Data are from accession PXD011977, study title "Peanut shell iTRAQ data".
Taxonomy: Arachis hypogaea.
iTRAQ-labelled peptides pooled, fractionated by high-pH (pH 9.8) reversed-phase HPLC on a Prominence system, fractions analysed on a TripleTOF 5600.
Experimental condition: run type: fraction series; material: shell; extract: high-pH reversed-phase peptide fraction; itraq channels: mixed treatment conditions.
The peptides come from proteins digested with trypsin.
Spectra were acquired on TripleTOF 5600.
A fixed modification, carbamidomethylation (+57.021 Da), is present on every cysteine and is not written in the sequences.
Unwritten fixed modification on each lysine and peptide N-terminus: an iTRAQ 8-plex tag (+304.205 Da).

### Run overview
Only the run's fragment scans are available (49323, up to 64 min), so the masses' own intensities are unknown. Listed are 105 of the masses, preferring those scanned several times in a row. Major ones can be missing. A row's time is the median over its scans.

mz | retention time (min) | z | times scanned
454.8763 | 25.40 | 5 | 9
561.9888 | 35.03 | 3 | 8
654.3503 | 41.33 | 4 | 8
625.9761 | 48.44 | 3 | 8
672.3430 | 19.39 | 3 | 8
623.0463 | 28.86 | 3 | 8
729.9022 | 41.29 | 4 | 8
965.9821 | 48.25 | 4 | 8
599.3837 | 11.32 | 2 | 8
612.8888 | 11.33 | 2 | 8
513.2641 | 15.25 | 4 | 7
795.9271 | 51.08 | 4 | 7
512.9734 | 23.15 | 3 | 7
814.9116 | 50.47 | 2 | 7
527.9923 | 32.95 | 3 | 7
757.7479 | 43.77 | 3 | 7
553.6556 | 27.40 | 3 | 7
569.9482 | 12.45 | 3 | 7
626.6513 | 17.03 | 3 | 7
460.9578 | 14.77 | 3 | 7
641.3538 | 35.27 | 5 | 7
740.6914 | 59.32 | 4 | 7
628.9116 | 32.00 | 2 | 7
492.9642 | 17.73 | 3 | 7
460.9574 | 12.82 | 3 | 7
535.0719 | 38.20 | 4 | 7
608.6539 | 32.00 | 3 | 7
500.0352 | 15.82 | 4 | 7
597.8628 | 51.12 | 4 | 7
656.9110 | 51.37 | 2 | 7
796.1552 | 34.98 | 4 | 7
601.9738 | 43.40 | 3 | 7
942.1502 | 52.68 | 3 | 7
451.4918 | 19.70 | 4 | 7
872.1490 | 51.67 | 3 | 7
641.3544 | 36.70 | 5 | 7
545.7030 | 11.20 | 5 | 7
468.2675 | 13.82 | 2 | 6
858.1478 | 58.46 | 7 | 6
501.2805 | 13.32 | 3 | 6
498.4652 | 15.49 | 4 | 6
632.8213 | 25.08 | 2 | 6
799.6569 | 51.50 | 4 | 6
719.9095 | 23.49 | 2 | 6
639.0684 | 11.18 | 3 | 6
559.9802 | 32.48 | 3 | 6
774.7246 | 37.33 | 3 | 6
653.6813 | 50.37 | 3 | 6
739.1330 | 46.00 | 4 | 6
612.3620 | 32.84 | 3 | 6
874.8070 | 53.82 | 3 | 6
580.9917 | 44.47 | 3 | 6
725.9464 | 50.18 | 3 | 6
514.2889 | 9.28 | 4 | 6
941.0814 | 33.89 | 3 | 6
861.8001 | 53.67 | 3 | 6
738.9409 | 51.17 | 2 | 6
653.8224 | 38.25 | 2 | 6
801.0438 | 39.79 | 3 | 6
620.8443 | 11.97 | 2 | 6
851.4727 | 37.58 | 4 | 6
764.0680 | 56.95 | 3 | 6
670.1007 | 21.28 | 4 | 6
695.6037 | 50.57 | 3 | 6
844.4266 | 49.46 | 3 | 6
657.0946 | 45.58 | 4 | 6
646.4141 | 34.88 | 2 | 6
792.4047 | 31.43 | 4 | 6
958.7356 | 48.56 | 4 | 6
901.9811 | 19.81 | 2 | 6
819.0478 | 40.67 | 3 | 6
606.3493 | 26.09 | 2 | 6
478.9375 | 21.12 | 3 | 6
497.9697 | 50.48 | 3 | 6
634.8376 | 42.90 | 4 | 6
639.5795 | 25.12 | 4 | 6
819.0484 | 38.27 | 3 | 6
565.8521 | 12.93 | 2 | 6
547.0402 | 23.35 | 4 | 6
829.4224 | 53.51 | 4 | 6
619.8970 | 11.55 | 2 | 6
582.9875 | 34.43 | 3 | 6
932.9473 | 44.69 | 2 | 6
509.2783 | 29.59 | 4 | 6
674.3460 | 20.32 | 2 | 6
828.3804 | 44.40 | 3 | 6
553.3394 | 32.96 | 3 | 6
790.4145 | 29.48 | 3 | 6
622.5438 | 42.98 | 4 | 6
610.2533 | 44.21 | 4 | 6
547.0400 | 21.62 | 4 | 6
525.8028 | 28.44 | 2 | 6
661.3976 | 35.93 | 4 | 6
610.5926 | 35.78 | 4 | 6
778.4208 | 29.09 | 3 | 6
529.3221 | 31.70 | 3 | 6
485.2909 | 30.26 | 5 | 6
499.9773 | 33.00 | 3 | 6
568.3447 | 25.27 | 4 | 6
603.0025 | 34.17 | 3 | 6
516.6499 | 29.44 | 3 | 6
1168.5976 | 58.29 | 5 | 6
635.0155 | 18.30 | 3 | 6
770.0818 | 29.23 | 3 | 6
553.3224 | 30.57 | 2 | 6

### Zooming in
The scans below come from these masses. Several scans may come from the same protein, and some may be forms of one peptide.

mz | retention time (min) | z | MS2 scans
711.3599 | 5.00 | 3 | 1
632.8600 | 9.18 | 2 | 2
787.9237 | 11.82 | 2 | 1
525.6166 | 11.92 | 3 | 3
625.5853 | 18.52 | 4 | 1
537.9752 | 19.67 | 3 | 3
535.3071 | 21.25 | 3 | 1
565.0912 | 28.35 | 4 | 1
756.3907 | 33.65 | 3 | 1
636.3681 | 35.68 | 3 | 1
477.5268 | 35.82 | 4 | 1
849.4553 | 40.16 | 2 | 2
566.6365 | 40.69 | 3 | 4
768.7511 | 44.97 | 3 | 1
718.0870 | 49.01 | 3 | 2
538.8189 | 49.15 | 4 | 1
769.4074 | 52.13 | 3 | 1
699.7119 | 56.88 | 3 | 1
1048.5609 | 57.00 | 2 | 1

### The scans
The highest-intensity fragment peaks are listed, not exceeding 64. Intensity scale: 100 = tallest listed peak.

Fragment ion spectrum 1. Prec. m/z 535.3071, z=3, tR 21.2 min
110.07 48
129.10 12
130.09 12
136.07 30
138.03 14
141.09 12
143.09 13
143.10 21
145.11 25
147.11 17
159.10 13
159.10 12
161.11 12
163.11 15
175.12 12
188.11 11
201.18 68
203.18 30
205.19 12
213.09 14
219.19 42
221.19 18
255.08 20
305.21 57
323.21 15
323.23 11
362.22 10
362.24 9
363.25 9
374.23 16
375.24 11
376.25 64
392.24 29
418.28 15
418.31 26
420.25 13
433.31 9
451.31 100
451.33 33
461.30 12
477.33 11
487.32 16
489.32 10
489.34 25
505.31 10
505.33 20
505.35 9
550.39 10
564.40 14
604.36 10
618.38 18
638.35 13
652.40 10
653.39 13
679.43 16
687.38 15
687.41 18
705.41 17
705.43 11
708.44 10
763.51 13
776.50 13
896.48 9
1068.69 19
Best hit: SIFEDTGVK, confident, 99%
From: Beta-amylase (Ahy_B05g075689, A0A444Z1U4)
Annotation: 392.24 -> b1, 451.31 -> y1, 477.33 -> a2, 487.32 -> b2-H2O, 505.33 -> b2, 550.39 -> y2, 652.40 -> b3, 708.44 -> y4, 896.48 -> b5

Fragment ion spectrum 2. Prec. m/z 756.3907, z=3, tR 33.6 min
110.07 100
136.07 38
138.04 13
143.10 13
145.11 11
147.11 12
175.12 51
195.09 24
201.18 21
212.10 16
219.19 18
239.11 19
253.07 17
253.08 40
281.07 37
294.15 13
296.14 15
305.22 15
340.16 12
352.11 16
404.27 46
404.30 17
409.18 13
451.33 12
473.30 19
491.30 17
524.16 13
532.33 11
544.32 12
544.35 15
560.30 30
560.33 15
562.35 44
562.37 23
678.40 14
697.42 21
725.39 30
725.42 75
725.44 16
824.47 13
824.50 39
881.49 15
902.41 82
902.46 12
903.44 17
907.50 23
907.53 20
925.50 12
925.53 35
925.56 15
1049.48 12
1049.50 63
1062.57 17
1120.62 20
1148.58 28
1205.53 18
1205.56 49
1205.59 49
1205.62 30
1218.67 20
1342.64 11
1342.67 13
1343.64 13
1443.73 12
Best hit: VSAYVTHGVFPNQSWDR, confident, 99%
From: ribose-phosphate diphosphokinase (Ahy_A07g031394, A0A444YEU5)
Annotation: 110.07 -> imm H, 136.07 -> imm Y, 175.12 -> y1, 195.09 -> int HG, 212.10 -> int PN, 239.11 -> int TH, 294.15 -> int HGV, 340.16 -> int PNQ, 404.27 -> b1, 473.30 -> b2-H2O, 491.30 -> b2, 544.35 -> b3-H2O, 560.30 -> b8^2, 562.35 -> b3, 725.42 -> b4, 824.47 -> b5, 902.41 -> y7, 907.53 -> b6-H2O, 925.53 -> b6, 1049.48 -> y8, 1062.57 -> b7, 1205.56 -> y10, 1218.67 -> b9, 1342.64 -> y11, 1343.64 -> y11 iso1

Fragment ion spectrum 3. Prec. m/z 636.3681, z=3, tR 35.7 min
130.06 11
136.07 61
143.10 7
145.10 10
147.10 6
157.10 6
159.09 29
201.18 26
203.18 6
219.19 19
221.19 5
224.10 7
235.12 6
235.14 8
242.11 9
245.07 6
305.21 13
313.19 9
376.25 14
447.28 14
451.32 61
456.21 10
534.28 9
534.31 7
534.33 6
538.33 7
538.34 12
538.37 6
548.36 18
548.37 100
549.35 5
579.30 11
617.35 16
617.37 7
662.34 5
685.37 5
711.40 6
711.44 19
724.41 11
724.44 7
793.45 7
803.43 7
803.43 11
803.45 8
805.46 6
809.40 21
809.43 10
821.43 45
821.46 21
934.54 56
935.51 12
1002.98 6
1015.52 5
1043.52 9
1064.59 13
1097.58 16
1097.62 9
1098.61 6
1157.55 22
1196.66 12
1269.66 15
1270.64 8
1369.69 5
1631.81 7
Best hit: AASTWLYVYPK, confident, 99%
From: Beta-glucosidase (Ahy_B10g105922, A0A444X9J0)
Annotation: 136.07 -> imm Y, 159.09 -> imm W, 305.21 -> cleaved tag, 376.25 -> b1, 451.32 -> y1, 534.33 -> b3, 548.37 -> y2, 617.35 -> b4-H2O, 711.44 -> y3, 793.45 -> a5, 803.43 -> b5-H2O, 821.43 -> b5, 934.54 -> b6, 1097.58 -> b7, 1196.66 -> b8

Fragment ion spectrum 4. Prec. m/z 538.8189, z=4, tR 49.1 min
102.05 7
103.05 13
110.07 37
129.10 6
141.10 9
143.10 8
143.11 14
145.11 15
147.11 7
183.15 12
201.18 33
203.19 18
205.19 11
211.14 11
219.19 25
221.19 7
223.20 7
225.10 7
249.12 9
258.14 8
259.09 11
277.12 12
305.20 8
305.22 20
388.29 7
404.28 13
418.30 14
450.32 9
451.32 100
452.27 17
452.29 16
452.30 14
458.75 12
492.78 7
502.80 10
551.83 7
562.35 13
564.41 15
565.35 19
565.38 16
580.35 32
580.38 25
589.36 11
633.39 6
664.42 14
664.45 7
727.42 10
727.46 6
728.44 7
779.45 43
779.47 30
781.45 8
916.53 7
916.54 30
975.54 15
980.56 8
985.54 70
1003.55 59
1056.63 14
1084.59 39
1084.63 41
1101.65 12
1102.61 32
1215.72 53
Best hit: FLVDHSVLPLFEK, confident, 99%
From: K Homology domain-containing protein (Ahy_B01g055029, A0A445AUX7)
Annotation: 110.07 -> imm H, 249.12 -> int FE-CO, 277.12 -> int FE, 451.32 -> y1, 452.29 -> b1, 562.35 -> y2-H2O, 580.35 -> y2, 664.42 -> b3, 727.42 -> y3, 779.45 -> b4, 916.53 -> b5, 985.54 -> b6-H2O, 1003.55 -> b6, 1084.59 -> b7-H2O, 1102.61 -> b7, 1215.72 -> b8

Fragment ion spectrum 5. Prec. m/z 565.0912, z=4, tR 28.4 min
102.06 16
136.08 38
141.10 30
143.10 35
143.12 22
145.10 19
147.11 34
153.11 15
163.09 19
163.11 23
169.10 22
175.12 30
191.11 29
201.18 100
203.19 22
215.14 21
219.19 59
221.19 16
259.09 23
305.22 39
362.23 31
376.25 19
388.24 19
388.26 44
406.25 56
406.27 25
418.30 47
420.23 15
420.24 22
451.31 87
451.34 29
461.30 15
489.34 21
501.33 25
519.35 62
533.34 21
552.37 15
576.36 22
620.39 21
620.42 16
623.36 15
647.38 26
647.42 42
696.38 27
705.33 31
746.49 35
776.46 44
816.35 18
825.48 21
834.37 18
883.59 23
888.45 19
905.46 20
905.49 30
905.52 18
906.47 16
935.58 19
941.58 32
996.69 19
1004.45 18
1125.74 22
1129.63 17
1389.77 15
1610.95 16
Best hit: TIQEEINELKK, fairly confident, 95%
From: DUF4079 domain-containing protein (Ahy_A02g009710, A0A445EHU3)
Annotation: 102.06 -> imm E, 451.31 -> y1, 501.33 -> b2-H2O, 519.35 -> b2, 620.39 -> y5^2, 647.42 -> b3, 776.46 -> b4, 888.45 -> b5-NH3, 905.49 -> b5, 996.69 -> y3, 1125.74 -> y4, 1610.95 -> y8

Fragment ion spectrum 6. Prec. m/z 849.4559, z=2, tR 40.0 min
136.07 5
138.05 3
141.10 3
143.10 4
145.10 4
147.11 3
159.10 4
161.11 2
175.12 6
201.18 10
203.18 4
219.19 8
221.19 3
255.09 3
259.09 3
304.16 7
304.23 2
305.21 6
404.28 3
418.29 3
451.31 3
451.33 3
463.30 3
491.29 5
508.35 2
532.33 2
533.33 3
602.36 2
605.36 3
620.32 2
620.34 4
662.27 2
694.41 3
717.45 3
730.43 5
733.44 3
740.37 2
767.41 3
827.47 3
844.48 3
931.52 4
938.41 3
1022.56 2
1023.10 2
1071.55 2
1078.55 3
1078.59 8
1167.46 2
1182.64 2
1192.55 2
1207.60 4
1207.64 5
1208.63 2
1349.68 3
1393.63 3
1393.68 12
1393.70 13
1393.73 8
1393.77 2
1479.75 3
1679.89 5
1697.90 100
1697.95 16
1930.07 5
Best hit: WEFSNPTPFIR, fairly confident, 90%
From: proline--tRNA ligase (Ahy_B06g080798, A0A444YJ19)
Annotation: 175.12 -> y1, 463.30 -> a1, 491.29 -> b1, 532.33 -> y4, 620.34 -> b2, 730.43 -> y6, 767.41 -> b3, 844.48 -> y7, 931.52 -> y8, 1078.55 -> y9, 1207.60 -> y10, 1393.68 -> b9-NH3

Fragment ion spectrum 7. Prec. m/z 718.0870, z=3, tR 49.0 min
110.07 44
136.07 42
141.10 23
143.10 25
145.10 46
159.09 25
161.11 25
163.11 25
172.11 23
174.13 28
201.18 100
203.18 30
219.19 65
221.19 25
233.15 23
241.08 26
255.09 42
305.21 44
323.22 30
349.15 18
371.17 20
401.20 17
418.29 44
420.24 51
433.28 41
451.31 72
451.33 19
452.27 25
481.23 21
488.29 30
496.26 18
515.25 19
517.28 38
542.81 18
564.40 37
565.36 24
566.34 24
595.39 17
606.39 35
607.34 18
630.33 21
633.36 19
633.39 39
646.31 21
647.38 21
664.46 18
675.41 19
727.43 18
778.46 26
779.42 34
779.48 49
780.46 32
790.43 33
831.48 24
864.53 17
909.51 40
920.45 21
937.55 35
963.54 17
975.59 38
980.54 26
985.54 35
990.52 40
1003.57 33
Best hit: FLVDHSVLPLFEK, leaning, 75%
From: K Homology domain-containing protein (Ahy_B01g055029, A0A445AUX7), if the peptide is right
Annotation: 110.07 -> imm H, 451.31 -> y1, 452.27 -> b1, 565.36 -> b2, 566.34 -> y7-H2O^2, 937.55 -> y5

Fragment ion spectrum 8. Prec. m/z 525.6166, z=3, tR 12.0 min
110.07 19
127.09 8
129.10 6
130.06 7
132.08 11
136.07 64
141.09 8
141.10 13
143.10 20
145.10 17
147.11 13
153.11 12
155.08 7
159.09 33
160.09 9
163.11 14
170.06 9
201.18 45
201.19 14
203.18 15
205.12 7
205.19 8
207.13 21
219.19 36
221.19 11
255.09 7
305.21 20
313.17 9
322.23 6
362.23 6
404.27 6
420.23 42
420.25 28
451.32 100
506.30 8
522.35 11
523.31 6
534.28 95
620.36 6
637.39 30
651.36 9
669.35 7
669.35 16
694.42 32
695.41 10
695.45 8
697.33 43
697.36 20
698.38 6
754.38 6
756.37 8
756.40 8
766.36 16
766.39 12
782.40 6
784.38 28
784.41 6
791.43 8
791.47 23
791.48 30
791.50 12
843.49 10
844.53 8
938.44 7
Best hit: DNYSPGWK, confident, 99%
From: proline--tRNA ligase (Ahy_B06g080798, A0A444YJ19)
Annotation: 136.07 -> imm Y, 159.09 -> imm W, 305.21 -> cleaved tag, 451.32 -> y1, 506.30 -> a2, 534.28 -> b2, 620.36 -> y2-NH3, 637.39 -> y2, 669.35 -> a3, 694.42 -> y3, 697.33 -> b3, 766.36 -> b4-H2O, 784.38 -> b4, 791.47 -> y4, 938.44 -> b6

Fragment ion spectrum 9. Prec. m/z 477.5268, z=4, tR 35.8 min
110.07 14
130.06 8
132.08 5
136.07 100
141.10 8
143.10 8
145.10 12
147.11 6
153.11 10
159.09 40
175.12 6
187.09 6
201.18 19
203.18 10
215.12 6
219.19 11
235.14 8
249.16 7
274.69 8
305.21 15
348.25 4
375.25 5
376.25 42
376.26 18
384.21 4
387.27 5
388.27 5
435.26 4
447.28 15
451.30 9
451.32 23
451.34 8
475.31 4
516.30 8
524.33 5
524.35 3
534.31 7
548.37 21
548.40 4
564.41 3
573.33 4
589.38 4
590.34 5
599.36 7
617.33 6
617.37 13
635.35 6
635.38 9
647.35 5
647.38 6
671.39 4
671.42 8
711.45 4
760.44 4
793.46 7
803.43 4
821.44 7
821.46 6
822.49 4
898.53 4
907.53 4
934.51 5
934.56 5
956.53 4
Same neutral mass as scan 3, in a different charge state and at about the same time. Shared peaks include that scan's b1, b5, y1 and y2.
Best hit: AASTWLYVYPK, confident, 98%
From: Beta-glucosidase (Ahy_B10g105922, A0A444X9J0)
Annotation: 136.07 -> imm Y, 159.09 -> imm W, 274.69 -> y2^2, 305.21 -> cleaved tag, 348.25 -> a1, 376.25 -> b1, 447.28 -> b2, 451.32 -> y1, 516.30 -> b3-H2O, 548.37 -> y2, 617.37 -> b4-H2O, 635.38 -> b4, 793.46 -> y4-NH3, 803.43 -> b5-H2O, 821.44 -> b5, 956.53 -> y5-NH3

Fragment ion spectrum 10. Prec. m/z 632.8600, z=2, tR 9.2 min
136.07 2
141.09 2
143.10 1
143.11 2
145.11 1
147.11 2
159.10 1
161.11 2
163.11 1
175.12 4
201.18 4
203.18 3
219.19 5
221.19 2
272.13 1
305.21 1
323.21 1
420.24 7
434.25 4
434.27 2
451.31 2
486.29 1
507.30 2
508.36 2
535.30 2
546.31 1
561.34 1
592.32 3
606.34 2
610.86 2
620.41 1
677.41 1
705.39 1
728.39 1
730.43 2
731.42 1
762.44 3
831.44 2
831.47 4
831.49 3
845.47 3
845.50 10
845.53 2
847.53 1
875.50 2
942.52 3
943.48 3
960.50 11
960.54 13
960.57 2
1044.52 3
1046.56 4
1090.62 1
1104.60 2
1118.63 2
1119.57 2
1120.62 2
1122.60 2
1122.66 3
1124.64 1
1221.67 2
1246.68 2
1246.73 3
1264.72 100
Best hit: ETGLGLTNR, fairly confident, 90%
From: proline--tRNA ligase (Ahy_B06g080798, A0A444YJ19)
Annotation: 175.12 -> y1, 272.13 -> y2-NH3, 305.21 -> cleaved tag, 434.25 -> b1, 507.30 -> a2, 535.30 -> b2, 592.32 -> b3, 730.43 -> y7, 762.44 -> b5, 831.47 -> y8, 875.50 -> b6, 1090.62 -> b8, 1264.72 -> prec

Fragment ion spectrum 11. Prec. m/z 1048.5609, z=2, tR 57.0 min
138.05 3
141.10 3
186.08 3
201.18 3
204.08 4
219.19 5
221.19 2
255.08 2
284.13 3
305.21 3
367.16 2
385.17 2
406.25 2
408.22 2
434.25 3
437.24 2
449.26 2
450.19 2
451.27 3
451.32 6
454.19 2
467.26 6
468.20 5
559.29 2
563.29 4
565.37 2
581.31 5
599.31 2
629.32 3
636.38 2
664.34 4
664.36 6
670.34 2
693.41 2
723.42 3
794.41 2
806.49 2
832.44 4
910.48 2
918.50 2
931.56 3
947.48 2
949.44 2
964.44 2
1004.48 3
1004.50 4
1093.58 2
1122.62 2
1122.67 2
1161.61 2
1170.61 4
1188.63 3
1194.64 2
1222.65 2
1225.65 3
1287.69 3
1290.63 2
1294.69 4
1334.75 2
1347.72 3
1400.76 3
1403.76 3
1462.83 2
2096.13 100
Best hit: EEADAEVLEILELYR, fairly confident, 90%
From: proline--tRNA ligase (Ahy_B06g080798, A0A444YJ19)
Annotation: 305.21 -> cleaved tag, 406.25 -> a1, 434.25 -> b1, 451.27 -> y3, 563.29 -> b2, 806.49 -> y6, 918.50 -> y7-NH3, 949.44 -> b6, 1161.61 -> b8, 1290.63 -> b9

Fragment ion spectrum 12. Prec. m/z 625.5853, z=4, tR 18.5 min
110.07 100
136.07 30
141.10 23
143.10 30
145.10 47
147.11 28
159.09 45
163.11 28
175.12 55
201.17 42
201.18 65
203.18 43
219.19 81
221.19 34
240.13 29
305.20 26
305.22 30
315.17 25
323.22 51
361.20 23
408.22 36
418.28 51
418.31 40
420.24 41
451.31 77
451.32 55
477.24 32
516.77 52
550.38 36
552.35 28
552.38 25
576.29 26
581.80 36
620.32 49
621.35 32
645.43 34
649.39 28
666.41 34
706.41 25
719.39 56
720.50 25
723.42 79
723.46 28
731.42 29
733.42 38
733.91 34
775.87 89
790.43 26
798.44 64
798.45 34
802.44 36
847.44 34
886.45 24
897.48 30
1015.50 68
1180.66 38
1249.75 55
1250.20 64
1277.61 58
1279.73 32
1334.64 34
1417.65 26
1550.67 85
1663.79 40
Best hit: TGGTHGAEFDGTDLIGNTK, confident, 99%
From: SEC1 family transport protein SLY1 (Ahy_B03g062164, A0A444ZT86)
Annotation: 110.07 -> imm H, 305.22 -> cleaved tag, 408.22 -> b6^2, 451.32 -> y1, 581.80 -> b9^2, 621.35 -> b4, 649.39 -> y3-NH3, 666.41 -> y3, 706.41 -> y4-NH3, 723.42 -> y4, 733.91 -> y11-H2O^2, 775.87 -> b13^2, 1015.50 -> b8, 1277.61 -> b10, 1334.64 -> b11, 1417.65 -> b12-H2O, 1550.67 -> b13, 1663.79 -> b14

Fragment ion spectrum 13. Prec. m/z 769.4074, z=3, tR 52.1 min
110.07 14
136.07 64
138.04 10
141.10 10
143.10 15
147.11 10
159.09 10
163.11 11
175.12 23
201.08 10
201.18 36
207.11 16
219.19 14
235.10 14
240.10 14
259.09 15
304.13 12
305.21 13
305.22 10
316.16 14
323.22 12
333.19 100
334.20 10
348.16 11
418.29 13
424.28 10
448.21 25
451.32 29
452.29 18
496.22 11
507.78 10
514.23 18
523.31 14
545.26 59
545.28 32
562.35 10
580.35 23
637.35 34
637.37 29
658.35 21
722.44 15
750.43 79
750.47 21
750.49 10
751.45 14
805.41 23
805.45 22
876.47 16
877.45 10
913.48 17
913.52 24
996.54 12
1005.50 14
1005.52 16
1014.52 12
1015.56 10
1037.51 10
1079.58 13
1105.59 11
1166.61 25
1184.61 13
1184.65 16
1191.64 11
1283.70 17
Best hit: FAGGLYTTSVEAFIPN[Deamidated]TGR, confident, 99%
From: proline--tRNA ligase (Ahy_B06g080798, A0A444YJ19)
Annotation: 136.07 -> imm Y, 175.12 -> y1, 316.16 -> y3-NH3, 333.19 -> y3, 424.28 -> a1, 448.21 -> y4, 452.29 -> b1, 523.31 -> b2, 545.26 -> y5, 580.35 -> b3, 637.35 -> b4, 658.35 -> y6, 750.43 -> b5, 805.41 -> y7, 876.47 -> y8, 913.52 -> b6, 996.54 -> b7-H2O, 1005.50 -> y9, 1184.61 -> b9-H2O, 1283.70 -> b10-H2O

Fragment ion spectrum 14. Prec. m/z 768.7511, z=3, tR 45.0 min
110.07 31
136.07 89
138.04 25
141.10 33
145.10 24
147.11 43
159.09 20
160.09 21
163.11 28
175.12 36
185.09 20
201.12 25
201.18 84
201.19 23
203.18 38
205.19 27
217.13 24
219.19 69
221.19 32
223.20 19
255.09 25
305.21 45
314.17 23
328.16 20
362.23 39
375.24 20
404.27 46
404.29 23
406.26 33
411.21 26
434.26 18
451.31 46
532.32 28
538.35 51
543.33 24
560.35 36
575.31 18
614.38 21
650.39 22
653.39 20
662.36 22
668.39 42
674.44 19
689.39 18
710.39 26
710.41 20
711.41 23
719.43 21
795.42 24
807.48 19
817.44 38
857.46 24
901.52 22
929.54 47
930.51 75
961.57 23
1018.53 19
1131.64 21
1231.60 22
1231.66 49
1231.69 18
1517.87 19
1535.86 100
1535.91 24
Best hit: VTYVYPFTTAFGDSK, fairly confident, 85%
From: Thylakoid lumenal 17.9 kDa protein (Ahy_A08g041215, A0A445C1Z8)
Annotation: 136.07 -> imm Y, 305.21 -> cleaved tag, 404.27 -> b1, 451.31 -> y1, 538.35 -> y2, 650.39 -> b3-H2O, 668.39 -> b3, 710.39 -> y4, 857.46 -> y5, 930.51 -> b5

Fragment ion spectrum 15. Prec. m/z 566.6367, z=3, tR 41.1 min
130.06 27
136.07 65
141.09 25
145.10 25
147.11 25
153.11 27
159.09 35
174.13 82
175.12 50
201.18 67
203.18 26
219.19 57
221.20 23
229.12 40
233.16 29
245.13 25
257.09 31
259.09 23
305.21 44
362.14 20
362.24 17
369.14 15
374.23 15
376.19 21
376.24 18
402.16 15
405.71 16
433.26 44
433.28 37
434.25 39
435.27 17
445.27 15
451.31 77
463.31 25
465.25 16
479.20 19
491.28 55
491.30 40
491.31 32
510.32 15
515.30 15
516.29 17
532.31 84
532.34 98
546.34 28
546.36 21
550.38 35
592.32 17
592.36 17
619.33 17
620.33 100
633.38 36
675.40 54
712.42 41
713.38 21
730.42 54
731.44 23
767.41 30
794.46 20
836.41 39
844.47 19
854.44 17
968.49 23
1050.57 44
Same neutral mass as scan 6, at another charge. Recurring here: that scan's b1, b3, y1, y4, y6 and y7.
Best hit: WEFSNPTPFIR, confident, 99%
From: proline--tRNA ligase (Ahy_B06g080798, A0A444YJ19)
Annotation: 159.09 -> imm W, 175.12 -> y1, 305.21 -> cleaved tag, 435.27 -> y3, 463.31 -> a1, 491.30 -> b1, 515.30 -> y4-NH3, 532.34 -> y4, 620.33 -> b2, 633.38 -> y5, 712.42 -> y6-H2O, 730.42 -> y6, 767.41 -> b3, 844.47 -> y7, 854.44 -> b4, 968.49 -> b5

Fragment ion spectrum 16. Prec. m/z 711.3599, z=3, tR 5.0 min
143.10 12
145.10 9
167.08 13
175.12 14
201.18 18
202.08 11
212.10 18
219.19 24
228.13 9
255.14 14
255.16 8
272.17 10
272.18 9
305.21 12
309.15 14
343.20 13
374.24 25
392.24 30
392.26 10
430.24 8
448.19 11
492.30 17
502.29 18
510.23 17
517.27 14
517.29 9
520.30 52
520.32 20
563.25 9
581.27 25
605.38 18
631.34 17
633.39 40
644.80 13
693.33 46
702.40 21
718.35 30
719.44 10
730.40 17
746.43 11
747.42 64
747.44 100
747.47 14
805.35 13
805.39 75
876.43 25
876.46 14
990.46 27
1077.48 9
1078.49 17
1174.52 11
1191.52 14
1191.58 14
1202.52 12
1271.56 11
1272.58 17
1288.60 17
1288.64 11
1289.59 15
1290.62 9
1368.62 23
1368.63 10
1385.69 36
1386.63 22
Best hit: SQLNPPNSNASSNSSAPR, confident, 99%
From: COP9 signalosome complex subunit 6 (Ahy_A05g021721, A0A444XBF1)
Annotation: 175.12 -> y1, 212.10 -> int NP, 228.13 -> int LN, 255.14 -> y2-NH3, 272.17 -> y2, 309.15 -> int NPP, 343.20 -> y3, 392.24 -> b1, 430.24 -> y4, 492.30 -> a2, 502.29 -> b2-H2O, 510.23 -> int PPNSN, 517.27 -> y5, 520.30 -> b2, 581.27 -> int PPNSNA, 605.38 -> a3, 633.39 -> b3, 644.80 -> y13^2, 693.33 -> y14^2, 718.35 -> y7, 719.44 -> a4, 730.40 -> b4-NH3, 747.44 -> b4, 805.39 -> y8, 876.43 -> y9, 990.46 -> y10, 1077.48 -> y11, 1174.52 -> y12-NH3, 1191.52 -> y12, 1271.56 -> y13-NH3, 1288.60 -> y13, 1368.62 -> y14-NH3

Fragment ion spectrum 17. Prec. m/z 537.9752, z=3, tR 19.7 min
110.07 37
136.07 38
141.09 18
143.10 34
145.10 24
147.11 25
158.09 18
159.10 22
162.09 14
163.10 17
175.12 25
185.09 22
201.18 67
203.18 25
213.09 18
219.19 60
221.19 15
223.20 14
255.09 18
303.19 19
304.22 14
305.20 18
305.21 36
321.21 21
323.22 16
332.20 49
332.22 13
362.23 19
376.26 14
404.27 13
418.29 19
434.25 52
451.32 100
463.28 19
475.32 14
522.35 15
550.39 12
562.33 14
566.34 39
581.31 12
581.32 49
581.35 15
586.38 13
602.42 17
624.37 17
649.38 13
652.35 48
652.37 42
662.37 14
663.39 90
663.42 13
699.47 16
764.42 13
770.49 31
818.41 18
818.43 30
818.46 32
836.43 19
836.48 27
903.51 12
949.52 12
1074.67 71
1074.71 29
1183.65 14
Best hit: EFAPSIPDK, confident, 99%
From: Malate dehydrogenase (Ahy_A02g009486, A0A445EH47)
Annotation: 305.21 -> cleaved tag, 332.20 -> y3^2, 434.25 -> b1, 451.32 -> y1, 566.34 -> y2, 581.32 -> b2, 624.37 -> a3, 652.37 -> b3, 663.39 -> y3, 818.43 -> b5-H2O, 836.43 -> b5, 949.52 -> b6

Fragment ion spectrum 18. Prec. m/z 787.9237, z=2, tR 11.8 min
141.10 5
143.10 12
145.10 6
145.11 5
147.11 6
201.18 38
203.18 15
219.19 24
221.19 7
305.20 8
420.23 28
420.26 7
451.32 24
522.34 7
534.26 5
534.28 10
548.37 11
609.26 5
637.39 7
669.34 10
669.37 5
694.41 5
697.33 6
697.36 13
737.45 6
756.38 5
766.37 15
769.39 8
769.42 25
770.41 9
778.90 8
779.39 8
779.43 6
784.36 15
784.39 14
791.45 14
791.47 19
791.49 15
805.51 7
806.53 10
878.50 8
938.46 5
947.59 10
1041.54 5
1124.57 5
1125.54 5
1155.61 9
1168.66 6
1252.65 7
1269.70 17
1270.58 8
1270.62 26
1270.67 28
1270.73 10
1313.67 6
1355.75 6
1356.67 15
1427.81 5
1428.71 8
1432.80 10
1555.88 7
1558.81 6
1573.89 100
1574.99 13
The same neutral mass as scan 8, in a different charge state and at about the same time. Recurring here: scan 8's b2, b4, b6, y1, y2, y3 and y4.
Best hit: DNYSPGWK, confident, 99%
From: proline--tRNA ligase (Ahy_B06g080798, A0A444YJ19)
Annotation: 420.23 -> b1, 451.32 -> y1, 534.28 -> b2, 637.39 -> y2, 669.34 -> a3, 694.41 -> y3, 697.36 -> b3, 756.38 -> a4, 766.37 -> b4-H2O, 778.90 -> prec-H2O^2, 784.39 -> b4, 791.47 -> y4, 878.50 -> y5, 938.46 -> b6, 1155.61 -> y7

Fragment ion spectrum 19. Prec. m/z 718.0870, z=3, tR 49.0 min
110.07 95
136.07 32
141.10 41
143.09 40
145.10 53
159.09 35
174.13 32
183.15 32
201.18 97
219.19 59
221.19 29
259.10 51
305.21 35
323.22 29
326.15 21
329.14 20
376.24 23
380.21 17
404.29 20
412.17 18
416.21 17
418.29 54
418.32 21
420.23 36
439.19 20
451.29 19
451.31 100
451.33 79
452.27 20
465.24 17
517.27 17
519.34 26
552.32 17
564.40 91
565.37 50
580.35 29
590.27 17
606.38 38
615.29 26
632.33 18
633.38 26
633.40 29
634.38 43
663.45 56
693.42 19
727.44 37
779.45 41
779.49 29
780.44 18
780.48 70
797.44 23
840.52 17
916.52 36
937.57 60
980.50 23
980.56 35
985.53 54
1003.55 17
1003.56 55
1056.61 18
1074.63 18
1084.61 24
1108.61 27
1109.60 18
The same neutral mass as scan 4, in a different charge state and at about the same time. Shared peaks include that scan's b4, b5, b6 and y2.
Best hit: FLVDHSVLPLFEK, confident, 98%
From: K Homology domain-containing protein (Ahy_B01g055029, A0A445AUX7)
Annotation: 110.07 -> imm H, 565.37 -> b2, 580.35 -> y2, 727.44 -> y3, 779.45 -> b4, 840.52 -> y4, 916.52 -> b5, 937.57 -> y5, 985.53 -> b6-H2O, 1003.55 -> b6, 1084.61 -> b7-H2O

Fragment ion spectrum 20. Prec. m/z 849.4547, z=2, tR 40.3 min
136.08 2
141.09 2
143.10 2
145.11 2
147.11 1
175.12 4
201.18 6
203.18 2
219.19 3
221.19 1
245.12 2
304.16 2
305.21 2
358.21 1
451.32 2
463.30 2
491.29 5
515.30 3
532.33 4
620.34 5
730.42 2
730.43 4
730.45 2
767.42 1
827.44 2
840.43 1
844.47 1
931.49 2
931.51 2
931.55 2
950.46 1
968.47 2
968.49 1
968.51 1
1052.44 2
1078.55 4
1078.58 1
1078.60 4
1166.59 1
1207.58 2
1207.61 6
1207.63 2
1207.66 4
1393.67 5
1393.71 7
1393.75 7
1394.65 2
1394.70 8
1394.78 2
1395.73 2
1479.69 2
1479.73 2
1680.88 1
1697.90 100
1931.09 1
The same precursor as scan 6 and at about the same time. Shared peaks include scan 6's b1, b2, y1, y4, y6, y7 and y10.
Best hit: WEFSNPTPFIR, confident, 99%
From: proline--tRNA ligase (Ahy_B06g080798, A0A444YJ19)
Annotation: 175.12 -> y1, 358.21 -> int PFI, 463.30 -> a1, 491.29 -> b1, 515.30 -> y4-NH3, 532.33 -> y4, 620.34 -> b2, 730.43 -> y6, 827.44 -> y7-NH3, 840.43 -> prec-H2O^2, 844.47 -> y7, 931.49 -> y8, 950.46 -> b5-H2O, 968.47 -> b5, 1078.58 -> y9, 1166.59 -> b7, 1207.61 -> y10, 1393.67 -> b9-NH3, 1697.90 -> prec

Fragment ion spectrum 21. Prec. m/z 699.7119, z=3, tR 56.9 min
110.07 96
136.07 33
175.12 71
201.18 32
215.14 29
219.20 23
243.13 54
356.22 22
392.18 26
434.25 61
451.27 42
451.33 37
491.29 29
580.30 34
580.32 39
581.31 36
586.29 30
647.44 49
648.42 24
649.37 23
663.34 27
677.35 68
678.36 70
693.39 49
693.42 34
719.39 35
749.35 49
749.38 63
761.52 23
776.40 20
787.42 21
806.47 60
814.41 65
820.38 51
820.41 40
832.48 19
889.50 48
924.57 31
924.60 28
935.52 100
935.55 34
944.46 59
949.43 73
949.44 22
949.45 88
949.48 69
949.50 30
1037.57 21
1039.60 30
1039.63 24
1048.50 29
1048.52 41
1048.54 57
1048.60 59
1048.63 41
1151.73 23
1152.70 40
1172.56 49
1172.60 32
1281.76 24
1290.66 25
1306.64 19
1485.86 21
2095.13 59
Best hit: EEADAEVLEILELYR at M+1, confident, 99%
From: proline--tRNA ligase (Ahy_B06g080798, A0A444YJ19)
Annotation: 136.07 -> imm Y, 175.12 -> y1, 434.25 -> b1, 451.27 -> y3, 580.32 -> y4, 693.39 -> y5, 749.35 -> b4, 806.47 -> y6, 820.41 -> b5, 935.52 -> y7, 949.44 -> b6, 1048.52 -> b7, 1048.60 -> y8, 1290.66 -> b9

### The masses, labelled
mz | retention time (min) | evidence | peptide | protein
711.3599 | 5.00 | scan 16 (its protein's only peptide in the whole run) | SQLNPPNSNASSNSSAPR | COP9 signalosome complex subunit 6 (A0A444XBF1) (rests on one peptide)
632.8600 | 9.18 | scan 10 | ETGLGLTNR | proline--tRNA ligase (A0A444YJ19)
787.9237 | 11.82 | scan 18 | DNYSPGWK | proline--tRNA ligase (A0A444YJ19)
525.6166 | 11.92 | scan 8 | DNYSPGWK | proline--tRNA ligase (A0A444YJ19)
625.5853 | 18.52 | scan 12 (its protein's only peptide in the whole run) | TGGTHGAEFDGTDLIGNTK | SEC1 family transport protein SLY1 (A0A444ZT86) (rests on one peptide)
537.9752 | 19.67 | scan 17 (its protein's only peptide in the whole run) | EFAPSIPDK | Malate dehydrogenase (A0A445EH47) (rests on one peptide)
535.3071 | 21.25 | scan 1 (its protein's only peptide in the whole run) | SIFEDTGVK | Beta-amylase (A0A444Z1U4) (rests on one peptide)
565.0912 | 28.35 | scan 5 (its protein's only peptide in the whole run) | TIQEEINELKK | DUF4079 domain-containing protein (A0A445EHU3) (rests on one peptide)
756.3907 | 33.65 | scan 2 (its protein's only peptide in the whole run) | VSAYVTHGVFPNQSWDR | ribose-phosphate diphosphokinase (A0A444YEU5) (rests on one peptide)
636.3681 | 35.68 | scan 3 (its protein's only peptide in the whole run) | AASTWLYVYPK | Beta-glucosidase (A0A444X9J0) (rests on one peptide)
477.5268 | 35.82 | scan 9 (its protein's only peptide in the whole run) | AASTWLYVYPK | Beta-glucosidase (A0A444X9J0) (rests on one peptide)
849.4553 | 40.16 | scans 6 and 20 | WEFSNPTPFIR | proline--tRNA ligase (A0A444YJ19)
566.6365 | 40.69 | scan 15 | WEFSNPTPFIR | proline--tRNA ligase (A0A444YJ19)
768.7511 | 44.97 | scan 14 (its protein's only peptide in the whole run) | VTYVYPFTTAFGDSK | Thylakoid lumenal 17.9 kDa protein (A0A445C1Z8) (rests on one peptide)
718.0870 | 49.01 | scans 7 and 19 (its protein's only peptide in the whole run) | FLVDHSVLPLFEK | K Homology domain-containing protein (A0A445AUX7) (rests on one peptide)
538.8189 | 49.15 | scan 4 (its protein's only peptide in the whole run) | FLVDHSVLPLFEK | K Homology domain-containing protein (A0A445AUX7) (rests on one peptide)
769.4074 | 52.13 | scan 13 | FAGGLYTTSVEAFIPN[Deamidated]TGR | proline--tRNA ligase (A0A444YJ19)
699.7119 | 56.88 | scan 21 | EEADAEVLEILELYR at M+1 | proline--tRNA ligase (A0A444YJ19)
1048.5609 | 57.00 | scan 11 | EEADAEVLEILELYR | proline--tRNA ligase (A0A444YJ19)

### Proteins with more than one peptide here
- Scans 6, 8, 10, 11, 13, 15, 18, 20 and 21: 5 peptides of proline--tRNA ligase (Ahy_B06g080798, A0A444YJ19). These scans cover residues 24-32, 166-176, 193-207, 229-247 and 354-361 of its 530 residues.